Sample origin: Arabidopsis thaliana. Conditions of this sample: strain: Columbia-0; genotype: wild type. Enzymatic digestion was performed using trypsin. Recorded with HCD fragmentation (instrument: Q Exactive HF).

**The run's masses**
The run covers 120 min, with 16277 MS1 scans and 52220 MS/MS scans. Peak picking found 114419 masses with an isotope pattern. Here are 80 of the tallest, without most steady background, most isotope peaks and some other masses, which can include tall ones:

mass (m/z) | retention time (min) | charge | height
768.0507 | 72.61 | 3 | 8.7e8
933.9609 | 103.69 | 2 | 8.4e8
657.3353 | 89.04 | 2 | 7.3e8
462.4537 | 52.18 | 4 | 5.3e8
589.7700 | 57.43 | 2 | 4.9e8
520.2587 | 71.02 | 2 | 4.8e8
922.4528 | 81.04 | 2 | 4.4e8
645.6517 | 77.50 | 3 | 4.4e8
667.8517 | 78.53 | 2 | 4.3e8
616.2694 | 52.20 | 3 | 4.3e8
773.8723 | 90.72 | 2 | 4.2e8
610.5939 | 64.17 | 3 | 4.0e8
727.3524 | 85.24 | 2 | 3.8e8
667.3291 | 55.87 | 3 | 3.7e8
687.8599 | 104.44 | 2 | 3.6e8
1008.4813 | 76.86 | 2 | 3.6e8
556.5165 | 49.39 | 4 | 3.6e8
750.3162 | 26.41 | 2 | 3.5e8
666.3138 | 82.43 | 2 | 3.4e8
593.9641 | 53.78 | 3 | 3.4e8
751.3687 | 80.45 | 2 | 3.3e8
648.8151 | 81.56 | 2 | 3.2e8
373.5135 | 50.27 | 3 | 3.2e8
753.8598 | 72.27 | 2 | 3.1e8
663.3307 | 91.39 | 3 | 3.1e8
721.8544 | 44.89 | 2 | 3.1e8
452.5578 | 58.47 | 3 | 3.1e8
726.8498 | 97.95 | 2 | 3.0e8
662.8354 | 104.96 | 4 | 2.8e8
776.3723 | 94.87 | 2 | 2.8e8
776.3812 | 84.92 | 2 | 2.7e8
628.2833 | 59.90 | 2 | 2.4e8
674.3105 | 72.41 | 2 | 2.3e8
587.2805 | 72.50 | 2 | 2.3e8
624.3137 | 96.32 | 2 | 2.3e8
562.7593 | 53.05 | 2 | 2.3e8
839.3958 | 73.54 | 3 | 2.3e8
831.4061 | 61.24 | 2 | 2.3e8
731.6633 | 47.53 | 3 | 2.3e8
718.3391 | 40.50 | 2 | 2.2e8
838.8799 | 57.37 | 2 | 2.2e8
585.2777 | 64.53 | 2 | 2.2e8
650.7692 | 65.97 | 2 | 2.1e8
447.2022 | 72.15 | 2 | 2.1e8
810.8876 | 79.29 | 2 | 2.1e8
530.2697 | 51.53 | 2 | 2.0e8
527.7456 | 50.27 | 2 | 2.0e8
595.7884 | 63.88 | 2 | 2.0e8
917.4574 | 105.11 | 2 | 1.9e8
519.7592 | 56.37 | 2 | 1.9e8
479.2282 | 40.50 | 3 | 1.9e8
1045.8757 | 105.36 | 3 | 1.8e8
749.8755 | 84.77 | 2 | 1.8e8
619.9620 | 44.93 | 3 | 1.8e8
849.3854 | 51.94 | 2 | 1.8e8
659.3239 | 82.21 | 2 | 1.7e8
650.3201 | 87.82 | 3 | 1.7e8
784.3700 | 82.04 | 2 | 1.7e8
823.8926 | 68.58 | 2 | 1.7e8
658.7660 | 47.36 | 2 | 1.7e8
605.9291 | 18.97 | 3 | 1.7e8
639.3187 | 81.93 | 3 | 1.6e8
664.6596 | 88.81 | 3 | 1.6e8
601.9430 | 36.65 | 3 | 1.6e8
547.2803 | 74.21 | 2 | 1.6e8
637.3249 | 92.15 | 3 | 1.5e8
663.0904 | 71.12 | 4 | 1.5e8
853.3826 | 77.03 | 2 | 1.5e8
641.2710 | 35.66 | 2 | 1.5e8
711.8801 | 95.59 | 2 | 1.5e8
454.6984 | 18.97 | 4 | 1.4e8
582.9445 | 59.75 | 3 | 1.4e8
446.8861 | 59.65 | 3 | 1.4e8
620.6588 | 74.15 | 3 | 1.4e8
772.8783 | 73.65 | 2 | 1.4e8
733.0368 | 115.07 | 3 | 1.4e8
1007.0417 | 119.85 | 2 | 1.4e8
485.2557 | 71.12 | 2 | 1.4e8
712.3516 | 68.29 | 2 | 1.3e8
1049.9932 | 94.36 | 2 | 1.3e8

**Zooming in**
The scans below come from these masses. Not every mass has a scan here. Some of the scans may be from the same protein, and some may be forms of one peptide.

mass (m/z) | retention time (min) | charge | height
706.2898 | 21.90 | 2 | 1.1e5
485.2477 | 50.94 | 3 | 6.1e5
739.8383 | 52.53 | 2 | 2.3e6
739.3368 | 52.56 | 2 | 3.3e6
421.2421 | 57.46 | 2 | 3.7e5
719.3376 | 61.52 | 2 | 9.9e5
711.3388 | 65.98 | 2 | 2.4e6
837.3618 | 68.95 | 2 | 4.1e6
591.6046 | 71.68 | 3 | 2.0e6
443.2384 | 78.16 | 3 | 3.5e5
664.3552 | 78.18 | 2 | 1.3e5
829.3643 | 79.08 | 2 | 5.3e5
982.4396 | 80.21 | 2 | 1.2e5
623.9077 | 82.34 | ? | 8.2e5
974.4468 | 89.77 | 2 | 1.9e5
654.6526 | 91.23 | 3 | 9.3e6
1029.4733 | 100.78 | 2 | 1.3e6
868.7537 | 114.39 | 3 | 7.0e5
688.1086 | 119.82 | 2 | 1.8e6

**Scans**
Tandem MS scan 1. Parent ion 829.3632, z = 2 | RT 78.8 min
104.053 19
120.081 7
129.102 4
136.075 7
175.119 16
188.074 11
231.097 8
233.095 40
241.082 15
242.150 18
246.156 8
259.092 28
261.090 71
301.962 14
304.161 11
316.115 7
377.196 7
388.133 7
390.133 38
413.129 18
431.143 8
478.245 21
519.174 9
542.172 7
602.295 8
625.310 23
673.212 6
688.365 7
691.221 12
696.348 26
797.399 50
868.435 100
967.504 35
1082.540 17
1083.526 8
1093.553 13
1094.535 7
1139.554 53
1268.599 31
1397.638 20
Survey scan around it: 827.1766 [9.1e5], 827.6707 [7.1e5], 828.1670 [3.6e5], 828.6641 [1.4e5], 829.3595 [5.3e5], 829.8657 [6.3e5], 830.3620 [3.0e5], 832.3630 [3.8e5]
First choice: MEEEGDVATAFTMAR
Probability correct: 0.99
Protein: Ribose-phosphate pyrophosphokinase 4 (PRS4, Q680A5)
Annotated peaks: 104.05 = imm M; 120.08 = imm F; 175.12 = y1; 231.10 = internal EE-28; 233.10 = a2; 241.08 = internal EE-18; 246.16 = y2; 259.09 = internal EE; 261.09 = b2; 316.12 = internal EEG; 377.20 = y3; 388.13 = internal EEE; 390.13 = b3; 431.14 = internal EEGD; 478.25 = y4; 519.17 = b4; 625.31 = y5; 673.21 = b6-18; 691.22 = b6; 696.35 = y6; 797.40 = y7; 868.44 = y8; 967.50 = y9; 1082.54 = y10; 1139.55 = y11; 1268.60 = y12; 1397.64 = y13

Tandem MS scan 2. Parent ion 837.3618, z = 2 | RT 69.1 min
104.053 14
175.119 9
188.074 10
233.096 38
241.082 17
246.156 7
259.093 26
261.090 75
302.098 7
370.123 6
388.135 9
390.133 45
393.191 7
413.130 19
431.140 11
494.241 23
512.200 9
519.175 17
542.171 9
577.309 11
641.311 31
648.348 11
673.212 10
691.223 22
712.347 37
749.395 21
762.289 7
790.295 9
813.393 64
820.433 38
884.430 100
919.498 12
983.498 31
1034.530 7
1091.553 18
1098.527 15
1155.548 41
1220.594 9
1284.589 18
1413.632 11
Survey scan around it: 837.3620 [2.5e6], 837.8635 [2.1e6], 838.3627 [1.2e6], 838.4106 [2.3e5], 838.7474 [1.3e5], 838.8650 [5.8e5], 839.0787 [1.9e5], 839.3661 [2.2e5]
Against scan 1, the neutral mass is about 16.00 Da heavier. Recurring here: that scan's b2, b3, b4, b6, y1 and y2. Moved by the same mass: that scan's y3 to 393.19, y4 to 494.24, y5 to 641.31, y6 to 712.35, y7 to 813.39.
First choice: MEEEGDVATAFTM[Oxidation]AR
Probability correct: 0.99
Protein: Ribose-phosphate pyrophosphokinase 4 (PRS4, Q680A5)
Annotated peaks: 104.05 = imm M; 175.12 = y1; 233.10 = a2; 241.08 = internal EE-18; 246.16 = y2; 259.09 = internal EE; 261.09 = b2; 302.10 = internal EGD; 370.12 = internal EEE-18; 388.14 = internal EEE; 390.13 = b3; 393.19 = y3; 431.14 = internal EEGD; 494.24 = y4; 519.18 = b4; 577.31 = y5-64; 641.31 = y5; 648.35 = y6-64; 673.21 = b6-18; 691.22 = b6; 712.35 = y6; 749.40 = y7-64; 790.30 = b7; 813.39 = y7; 820.43 = y8-64; 884.43 = y8; 919.50 = y9-64; 983.50 = y9; 1034.53 = y10-64; 1091.55 = y11-64; 1098.53 = y10; 1155.55 = y11; 1220.59 = y12-64; 1284.59 = y12; 1413.63 = y13

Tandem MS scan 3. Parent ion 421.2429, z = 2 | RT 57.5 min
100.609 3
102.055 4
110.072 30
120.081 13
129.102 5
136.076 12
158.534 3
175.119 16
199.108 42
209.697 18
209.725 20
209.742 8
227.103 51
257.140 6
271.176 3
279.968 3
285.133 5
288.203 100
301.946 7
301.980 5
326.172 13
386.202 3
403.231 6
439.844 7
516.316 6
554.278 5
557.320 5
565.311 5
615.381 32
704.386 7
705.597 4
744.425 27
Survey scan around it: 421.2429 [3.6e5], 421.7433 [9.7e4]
First choice: PEIVDLR
Probability correct: 0.75
Annotated peaks: 102.06 = imm E; 175.12 = y1; 199.11 = a2; 227.10 = b2; 271.18 = y2-17; 288.20 = y2; 386.20 = y3-17; 403.23 = y3; 554.28 = b5; 615.38 = y5; 744.43 = y6

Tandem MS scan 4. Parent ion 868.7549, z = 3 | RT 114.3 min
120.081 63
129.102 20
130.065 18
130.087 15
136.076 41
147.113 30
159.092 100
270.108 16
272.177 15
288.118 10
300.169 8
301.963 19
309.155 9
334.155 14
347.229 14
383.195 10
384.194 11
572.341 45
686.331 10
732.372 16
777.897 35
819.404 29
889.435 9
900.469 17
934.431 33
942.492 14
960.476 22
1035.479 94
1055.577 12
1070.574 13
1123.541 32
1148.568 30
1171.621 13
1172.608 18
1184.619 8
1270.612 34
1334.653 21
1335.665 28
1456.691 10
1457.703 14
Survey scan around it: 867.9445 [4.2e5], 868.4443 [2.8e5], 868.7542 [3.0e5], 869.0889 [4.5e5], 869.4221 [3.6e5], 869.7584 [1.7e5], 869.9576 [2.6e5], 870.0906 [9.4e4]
First choice: KNGLEEAFAYFWITDSC[Carbamidomethyl]PQTVK
Probability correct: 0.99
Protein: Ribose-phosphate pyrophosphokinase 4 (PRS4, Q680A5)
Annotated peaks: 120.08 = imm F; 129.10 = y1-18; 130.09 = y1-17; 136.08 = imm Y; 147.11 = y1; 159.09 = imm W; 300.17 = b3; 334.16 = internal FW; 347.23 = y3; 572.34 = y5; 732.37 = y6; 819.40 = y7; 889.44 = b8; 934.43 = y8; 960.48 = b9; 1035.48 = y9; 1123.54 = b10; 1148.57 = y10; 1270.61 = b11; 1334.65 = y11; 1335.67 = y11 13C; 1456.69 = b12; 1457.70 = b12 13C

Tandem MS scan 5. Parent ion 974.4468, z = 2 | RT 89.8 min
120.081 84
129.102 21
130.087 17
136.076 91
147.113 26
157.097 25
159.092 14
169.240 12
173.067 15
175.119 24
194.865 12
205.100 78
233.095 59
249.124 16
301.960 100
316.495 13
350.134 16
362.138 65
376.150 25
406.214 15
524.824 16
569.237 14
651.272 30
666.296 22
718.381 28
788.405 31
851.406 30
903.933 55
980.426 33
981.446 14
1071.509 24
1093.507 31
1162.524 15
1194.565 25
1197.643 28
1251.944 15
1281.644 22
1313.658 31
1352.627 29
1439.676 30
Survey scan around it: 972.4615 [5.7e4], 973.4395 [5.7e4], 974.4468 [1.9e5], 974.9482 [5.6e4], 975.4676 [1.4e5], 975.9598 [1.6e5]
First choice: TMEFSGTTIESLSMEER
Probability correct: 0.90
Protein: 3-isopropylmalate dehydratase large subunit, chloroplastic (IIL1, Q94AR8)
Annotated peaks: 120.08 = imm F; 175.12 = y1; 205.10 = a2; 233.10 = b2; 362.14 = b3; 651.27 = y5; 851.41 = y7; 980.43 = y8; 1093.51 = y9; 1194.57 = y10; 1352.63 = y12; 1439.68 = y13

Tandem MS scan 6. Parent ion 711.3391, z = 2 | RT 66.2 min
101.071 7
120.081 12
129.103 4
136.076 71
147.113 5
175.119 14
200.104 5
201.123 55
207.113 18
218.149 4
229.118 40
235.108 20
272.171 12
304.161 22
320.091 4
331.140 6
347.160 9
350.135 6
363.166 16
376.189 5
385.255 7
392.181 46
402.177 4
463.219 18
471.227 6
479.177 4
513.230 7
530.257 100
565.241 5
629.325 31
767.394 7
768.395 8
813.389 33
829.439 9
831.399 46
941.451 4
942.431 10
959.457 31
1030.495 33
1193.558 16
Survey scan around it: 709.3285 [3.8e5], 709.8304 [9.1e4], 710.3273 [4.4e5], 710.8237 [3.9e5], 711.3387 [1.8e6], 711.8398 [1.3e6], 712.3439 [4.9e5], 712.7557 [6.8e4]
First choice: DIYAQW[Oxidation]VPEER
Probability correct: 0.90
Protein: UDP-glucose 6-dehydrogenase 3 (UGD3, Q9LF33)
Annotated peaks: 101.07 = imm Q; 136.08 = imm Y; 175.12 = y1; 200.10 = internal AQ; 201.12 = a2; 207.11 = internal YA-28; 229.12 = b2; 235.11 = internal YA; 304.16 = y2; 331.14 = internal QW[Oxidation]; 363.17 = internal YAQ; 392.18 = b3; 402.18 = internal AQW[Oxidation]; 463.22 = b4; 471.23 = y7-18^2+; 513.23 = y4-17; 530.26 = y4; 565.24 = internal YAQW[Oxidation]; 629.33 = y5; 813.39 = y6-18; 831.40 = y6; 941.45 = y7-18; 942.43 = y7-17; 959.46 = y7; 1030.50 = y8; 1193.56 = y9

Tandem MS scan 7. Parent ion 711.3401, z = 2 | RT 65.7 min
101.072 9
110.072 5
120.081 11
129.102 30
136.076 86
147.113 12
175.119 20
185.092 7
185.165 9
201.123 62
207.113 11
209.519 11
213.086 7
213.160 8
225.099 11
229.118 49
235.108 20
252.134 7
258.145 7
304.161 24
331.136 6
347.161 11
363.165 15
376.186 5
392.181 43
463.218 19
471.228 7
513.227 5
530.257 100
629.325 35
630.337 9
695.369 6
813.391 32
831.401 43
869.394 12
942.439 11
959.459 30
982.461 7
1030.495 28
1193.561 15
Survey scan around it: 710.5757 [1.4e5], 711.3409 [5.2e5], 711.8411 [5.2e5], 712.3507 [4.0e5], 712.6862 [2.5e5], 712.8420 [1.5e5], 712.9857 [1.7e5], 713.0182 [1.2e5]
Same precursor as scan 6. Recurring here: scan 6's y1, y2, y4, y5, y6, y7, y8 and y9.
First choice: DIYAQW[Oxidation]VPEER
Probability correct: 0.90
Protein: UDP-glucose 6-dehydrogenase 3 (UGD3, Q9LF33)
Annotated peaks: 101.07 = imm Q; 136.08 = imm Y; 175.12 = y1; 201.12 = a2; 207.11 = internal YA-28; 229.12 = b2; 235.11 = internal YA; 304.16 = y2; 363.17 = internal YAQ; 392.18 = b3; 463.22 = b4; 471.23 = y7-18^2+; 513.23 = y4-17; 530.26 = y4; 629.33 = y5; 813.39 = y6-18; 831.40 = y6; 942.44 = y7-17; 959.46 = y7; 1030.50 = y8; 1193.56 = y9

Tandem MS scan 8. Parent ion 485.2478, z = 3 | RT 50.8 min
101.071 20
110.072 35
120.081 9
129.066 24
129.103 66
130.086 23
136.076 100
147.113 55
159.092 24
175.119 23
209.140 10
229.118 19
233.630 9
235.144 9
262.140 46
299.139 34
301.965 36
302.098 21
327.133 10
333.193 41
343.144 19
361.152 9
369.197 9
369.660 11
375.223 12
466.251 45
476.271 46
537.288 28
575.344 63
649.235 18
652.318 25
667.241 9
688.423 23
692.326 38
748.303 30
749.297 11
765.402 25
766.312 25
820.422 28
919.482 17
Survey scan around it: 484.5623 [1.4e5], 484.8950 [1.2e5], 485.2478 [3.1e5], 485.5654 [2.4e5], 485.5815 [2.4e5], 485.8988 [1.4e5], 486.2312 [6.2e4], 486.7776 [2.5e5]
First choice: EGNHDNVIVTIDK
Probability correct: 0.99
Protein: DUF21 domain-containing protein At4g14240 (CBSDUF1, Q67XQ0)
Annotated peaks: 110.07 = imm H; 129.10 = y1-18; 130.09 = y1-17; 147.11 = y1; 262.14 = y2; 375.22 = y3; 476.27 = y4; 575.34 = y5; 649.24 = b6-18; 667.24 = b6; 688.42 = y6; 748.30 = b7-18; 766.31 = b7
Likely co-fragmented peptide: YYC[Carbamidomethyl]TVIDAPGHR (3+, m/z 484.56): 175.12 = y1; 327.13 = b2; 369.20 = y3; 466.25 = y4; 537.29 = y5; 652.32 = y6; 765.40 = y7

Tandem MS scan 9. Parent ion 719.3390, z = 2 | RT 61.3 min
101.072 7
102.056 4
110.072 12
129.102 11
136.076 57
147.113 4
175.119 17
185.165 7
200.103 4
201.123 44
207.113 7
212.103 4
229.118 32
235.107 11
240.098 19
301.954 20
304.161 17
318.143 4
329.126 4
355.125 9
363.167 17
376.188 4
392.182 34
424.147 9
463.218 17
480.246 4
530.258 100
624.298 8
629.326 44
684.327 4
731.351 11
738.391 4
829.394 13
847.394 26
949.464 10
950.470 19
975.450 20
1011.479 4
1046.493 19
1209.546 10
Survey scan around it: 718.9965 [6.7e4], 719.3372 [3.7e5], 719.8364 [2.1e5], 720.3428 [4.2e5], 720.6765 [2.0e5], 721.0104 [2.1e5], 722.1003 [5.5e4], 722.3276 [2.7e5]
Compared with scan 7, this peptide measures about 16.00 Da heavier. Shared peaks include that scan's b2, b3, b4, y1, y2, y4 and y5. Moved by the same mass: scan 7's y6 to 847.39, y7 to 975.45, y8 to 1046.49, y9 to 1209.55.
First choice: DIYAQW[Dioxidation]VPEER
Probability correct: 0.90
Protein: UDP-glucose 6-dehydrogenase 3 (UGD3, Q9LF33)
Annotated peaks: 101.07 = imm Q; 102.06 = imm E; 136.08 = imm Y; 175.12 = y1; 200.10 = internal AQ; 201.12 = a2; 207.11 = internal YA-28; 229.12 = b2; 235.11 = internal YA; 304.16 = y2; 318.14 = internal W[Dioxidation]V; 363.17 = internal YAQ; 392.18 = b3; 463.22 = b4; 530.26 = y4; 629.33 = y5; 847.39 = y6; 975.45 = y7; 1046.49 = y8; 1209.55 = y9

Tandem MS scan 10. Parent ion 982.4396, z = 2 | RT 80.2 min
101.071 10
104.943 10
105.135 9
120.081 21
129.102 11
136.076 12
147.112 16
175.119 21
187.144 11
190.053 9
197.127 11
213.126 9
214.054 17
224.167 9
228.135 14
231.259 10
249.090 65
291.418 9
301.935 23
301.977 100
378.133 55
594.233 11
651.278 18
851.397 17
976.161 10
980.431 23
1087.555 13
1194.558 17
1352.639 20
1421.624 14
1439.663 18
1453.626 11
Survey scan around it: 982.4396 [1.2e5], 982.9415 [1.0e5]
Compared with scan 5, the neutral mass is about 15.99 Da heavier. Shared peaks include scan 5's y1, y5, y7, y8, y10, y12 and y13. Moved by the same mass: scan 5's b3 to 378.13.
First choice: TM[Oxidation]EFSGTTIESLSMEER
Probability correct: 0.99
Protein: 3-isopropylmalate dehydratase large subunit, chloroplastic (IIL1, Q94AR8)
Annotated peaks: 120.08 = imm F; 175.12 = y1; 249.09 = b2; 378.13 = b3; 651.28 = y5; 851.40 = y7; 980.43 = y8; 1194.56 = y10; 1352.64 = y12; 1439.66 = y13

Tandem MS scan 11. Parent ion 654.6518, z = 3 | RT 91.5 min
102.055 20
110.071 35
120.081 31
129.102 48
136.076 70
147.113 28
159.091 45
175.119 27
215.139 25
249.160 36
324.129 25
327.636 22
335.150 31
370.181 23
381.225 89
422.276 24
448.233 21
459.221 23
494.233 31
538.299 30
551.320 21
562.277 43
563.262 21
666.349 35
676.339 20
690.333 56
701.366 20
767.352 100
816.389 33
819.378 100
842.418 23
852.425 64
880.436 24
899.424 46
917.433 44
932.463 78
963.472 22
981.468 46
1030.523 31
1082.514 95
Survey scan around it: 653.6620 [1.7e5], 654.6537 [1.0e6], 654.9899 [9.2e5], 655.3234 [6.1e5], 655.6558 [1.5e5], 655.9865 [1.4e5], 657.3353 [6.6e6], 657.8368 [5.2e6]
First choice: DAHGIC[Carbamidomethyl]ILTEWDEFKK
Probability correct: 0.99
Protein: UDP-glucose 6-dehydrogenase 3 (UGD3, Q9LF33)
Annotated peaks: 102.06 = imm E; 110.07 = imm H; 120.08 = imm F; 129.10 = y1-18; 147.11 = y1; 159.09 = imm W; 215.14 = internal LT; 324.13 = b3; 327.64 = b6^2+; 422.28 = y3; 494.23 = b5; 551.32 = y4; 666.35 = y5; 767.35 = b7; 852.43 = y6; 880.44 = b8; 899.42 = b15-18^2+; 963.47 = b9-18; 1082.51 = y8
Likely co-fragmented peptide: HLSSLYDTLLEQNLC[Carbamidomethyl]R (3+, m/z 654.67): 175.12 = y1; 335.15 = y2; 448.23 = y3; 538.30 = b5; 562.28 = y4; 690.33 = y5; 701.37 = b6; 816.39 = b7; 819.38 = y6; 917.43 = b8; 932.46 = y7; 1030.52 = b9

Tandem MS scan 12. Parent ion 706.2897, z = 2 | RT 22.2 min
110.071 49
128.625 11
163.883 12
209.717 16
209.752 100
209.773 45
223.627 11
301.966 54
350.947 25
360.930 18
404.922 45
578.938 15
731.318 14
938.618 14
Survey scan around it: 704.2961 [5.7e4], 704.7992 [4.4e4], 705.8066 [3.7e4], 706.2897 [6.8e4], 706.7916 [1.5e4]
First choice: no reliable match

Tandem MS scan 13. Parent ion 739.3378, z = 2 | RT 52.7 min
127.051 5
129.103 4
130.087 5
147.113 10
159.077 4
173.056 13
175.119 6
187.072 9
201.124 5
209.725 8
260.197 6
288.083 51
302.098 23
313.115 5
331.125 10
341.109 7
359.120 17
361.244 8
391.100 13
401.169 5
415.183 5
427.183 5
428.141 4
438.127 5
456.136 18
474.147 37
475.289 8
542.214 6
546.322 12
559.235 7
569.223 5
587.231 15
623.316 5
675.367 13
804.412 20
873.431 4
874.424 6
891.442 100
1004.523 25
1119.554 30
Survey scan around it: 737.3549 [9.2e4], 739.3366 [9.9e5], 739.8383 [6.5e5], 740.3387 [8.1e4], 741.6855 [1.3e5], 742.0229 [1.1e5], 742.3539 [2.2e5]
First choice: GDDADISEEANTIK
Probability correct: 0.99
Protein: Sugar transporter ESL1 (ESL1, Q94KE0)
Annotated peaks: 129.10 = y1-18; 130.09 = y1-17; 147.11 = y1; 159.08 = internal DA-28; 173.06 = b2; 187.07 = internal DA; 201.12 = internal IS; 260.20 = y2; 288.08 = b3; 302.10 = internal DDA; 331.13 = a4; 341.11 = b4-18; 359.12 = b4; 361.24 = y3; 415.18 = internal DADI; 456.14 = b5-18; 474.15 = b5; 475.29 = y4; 546.32 = y5; 559.24 = a6; 569.22 = b6-18; 587.23 = b6; 675.37 = y6; 804.41 = y7; 873.43 = y8-18; 891.44 = y8; 1004.52 = y9; 1119.55 = y10

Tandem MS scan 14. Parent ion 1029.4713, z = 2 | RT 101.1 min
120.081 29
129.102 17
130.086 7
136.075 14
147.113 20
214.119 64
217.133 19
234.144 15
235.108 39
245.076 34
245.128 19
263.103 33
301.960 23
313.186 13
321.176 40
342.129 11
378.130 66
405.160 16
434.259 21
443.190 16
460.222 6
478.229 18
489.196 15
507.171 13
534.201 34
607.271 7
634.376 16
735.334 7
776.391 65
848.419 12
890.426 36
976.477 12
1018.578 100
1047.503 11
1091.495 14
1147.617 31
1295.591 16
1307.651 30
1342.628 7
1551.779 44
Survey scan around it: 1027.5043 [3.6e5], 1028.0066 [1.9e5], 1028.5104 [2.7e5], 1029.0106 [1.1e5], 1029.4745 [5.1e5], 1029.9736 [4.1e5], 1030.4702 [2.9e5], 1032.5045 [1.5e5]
First choice: DFDEPFC[Carbamidomethyl]EPSSLSLLSSK
Probability correct: 0.99
Protein: ACT domain-containing protein ACR2 (ACR2, F4JWR0)
Annotated peaks: 120.08 = imm F; 129.10 = y1-18; 130.09 = y1-17; 147.11 = y1; 217.13 = internal PF-28; 234.14 = y2; 235.11 = a2; 245.08 = internal DE; 245.13 = internal PF; 263.10 = b2; 321.18 = y3; 342.13 = internal DEP; 378.13 = b3; 405.16 = internal PFC[Carbamidomethyl]; 434.26 = y4; 489.20 = internal FDEP; 507.17 = b4; 534.20 = internal EPFC[Carbamidomethyl]; 634.38 = y6; 776.39 = y14^2+; 1018.58 = y10; 1147.62 = y11; 1307.65 = y12; 1551.78 = y14
Likely co-fragmented peptide: KATTPEFDPPPDFTNMGFDQIQEEMAK (3+, m/z 1028.80): 607.27 = y5; 735.33 = y6; 848.42 = y7; 890.43 = b8; 976.48 = y8; 1295.59 = y11

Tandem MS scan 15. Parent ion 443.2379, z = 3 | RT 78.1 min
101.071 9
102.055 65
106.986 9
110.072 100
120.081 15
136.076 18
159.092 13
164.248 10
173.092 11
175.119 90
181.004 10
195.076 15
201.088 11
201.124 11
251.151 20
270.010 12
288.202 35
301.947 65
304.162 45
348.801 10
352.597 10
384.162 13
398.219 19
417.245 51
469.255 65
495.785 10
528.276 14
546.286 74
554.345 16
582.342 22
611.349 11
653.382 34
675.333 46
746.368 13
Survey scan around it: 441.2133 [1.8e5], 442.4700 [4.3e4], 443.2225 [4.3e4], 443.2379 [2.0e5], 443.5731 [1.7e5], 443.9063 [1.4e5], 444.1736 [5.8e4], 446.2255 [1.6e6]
First choice: LHFALAEEIER
Probability correct: 0.99
Protein: Protein phosphatase 2C 16 (HAB1, Q9CAJ0)
Annotated peaks: 102.06 = imm E; 110.07 = imm H; 120.08 = imm F; 173.09 = internal AE-28; 175.12 = y1; 201.09 = internal AE; 251.15 = b2; 304.16 = y2; 398.22 = b3; 417.25 = y3; 469.26 = b4; 528.28 = y4-18; 546.29 = y4; 554.35 = a5; 582.34 = b5; 653.38 = b6; 675.33 = y5; 746.37 = y6

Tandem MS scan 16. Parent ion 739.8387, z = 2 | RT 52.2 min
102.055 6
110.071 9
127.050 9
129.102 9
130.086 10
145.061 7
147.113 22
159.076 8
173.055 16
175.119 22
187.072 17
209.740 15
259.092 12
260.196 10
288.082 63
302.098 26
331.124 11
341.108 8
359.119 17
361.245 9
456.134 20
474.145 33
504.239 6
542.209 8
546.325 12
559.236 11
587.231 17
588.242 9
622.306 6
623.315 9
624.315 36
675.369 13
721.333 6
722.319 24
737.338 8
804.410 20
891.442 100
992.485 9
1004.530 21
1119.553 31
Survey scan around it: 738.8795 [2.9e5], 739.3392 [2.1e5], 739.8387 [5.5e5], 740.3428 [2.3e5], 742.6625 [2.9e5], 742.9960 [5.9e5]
First choice: GDDADISEEANTIK at M+1
Probability correct: 0.99
Protein: Sugar transporter ESL1 (ESL1, Q94KE0)
Annotated peaks: 102.06 = imm E; 129.10 = y1-18; 130.09 = y1-17; 145.06 = a2; 147.11 = y1; 159.08 = internal DA-28; 173.06 = b2; 187.07 = internal DA; 259.09 = internal EE; 260.20 = y2; 288.08 = b3; 302.10 = internal DDA; 331.12 = a4; 341.11 = b4-18; 359.12 = b4; 361.25 = y3; 456.13 = b5-18; 474.15 = b5; 546.33 = y5; 559.24 = a6; 587.23 = b6; 675.37 = y6; 804.41 = y7; 891.44 = y8; 1004.53 = y9; 1119.55 = y10

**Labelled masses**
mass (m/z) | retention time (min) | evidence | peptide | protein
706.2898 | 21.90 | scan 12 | unassigned | -
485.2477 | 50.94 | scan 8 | EGNHDNVIVTIDK | CBSDUF1
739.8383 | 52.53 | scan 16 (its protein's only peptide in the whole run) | GDDADISEEANTIK at M+1 | ESL1 (rests on one peptide)
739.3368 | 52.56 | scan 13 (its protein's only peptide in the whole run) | GDDADISEEANTIK | ESL1 (rests on one peptide)
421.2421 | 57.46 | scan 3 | PEIVDLR (uncertain) | -
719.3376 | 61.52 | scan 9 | DIYAQW[Dioxidation]VPEER | UGD3
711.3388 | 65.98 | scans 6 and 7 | DIYAQW[Oxidation]VPEER | UGD3
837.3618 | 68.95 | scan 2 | MEEEGDVATAFTM[Oxidation]AR | PRS4
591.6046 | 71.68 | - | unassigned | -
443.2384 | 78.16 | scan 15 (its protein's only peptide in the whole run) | LHFALAEEIER | HAB1 (rests on one peptide)
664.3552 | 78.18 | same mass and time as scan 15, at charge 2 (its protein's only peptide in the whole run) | LHFALAEEIER | HAB1 (rests on one peptide)
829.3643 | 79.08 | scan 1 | MEEEGDVATAFTMAR | PRS4
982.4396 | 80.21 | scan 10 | TM[Oxidation]EFSGTTIESLSMEER | IIL1
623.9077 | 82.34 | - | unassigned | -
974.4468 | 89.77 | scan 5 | TMEFSGTTIESLSMEER | IIL1
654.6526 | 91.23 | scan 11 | DAHGIC[Carbamidomethyl]ILTEWDEFKK | UGD3
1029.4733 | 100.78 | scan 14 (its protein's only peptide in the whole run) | DFDEPFC[Carbamidomethyl]EPSSLSLLSSK | ACR2 (rests on one peptide)
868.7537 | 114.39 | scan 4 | KNGLEEAFAYFWITDSC[Carbamidomethyl]PQTVK | PRS4
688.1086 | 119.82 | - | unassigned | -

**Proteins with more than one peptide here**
- Scans 1, 2 and 4: 2 peptides of Ribose-phosphate pyrophosphokinase 4 (PRS4, Q680A5). These scans cover residues 125-139 and 293-314 of its 337 residues.
- Scans 6, 7, 9 and 11: 2 peptides of UDP-glucose 6-dehydrogenase 3 (UGD3, Q9LF33). These scans cover residues 193-203 and 412-427 of its 480 residues.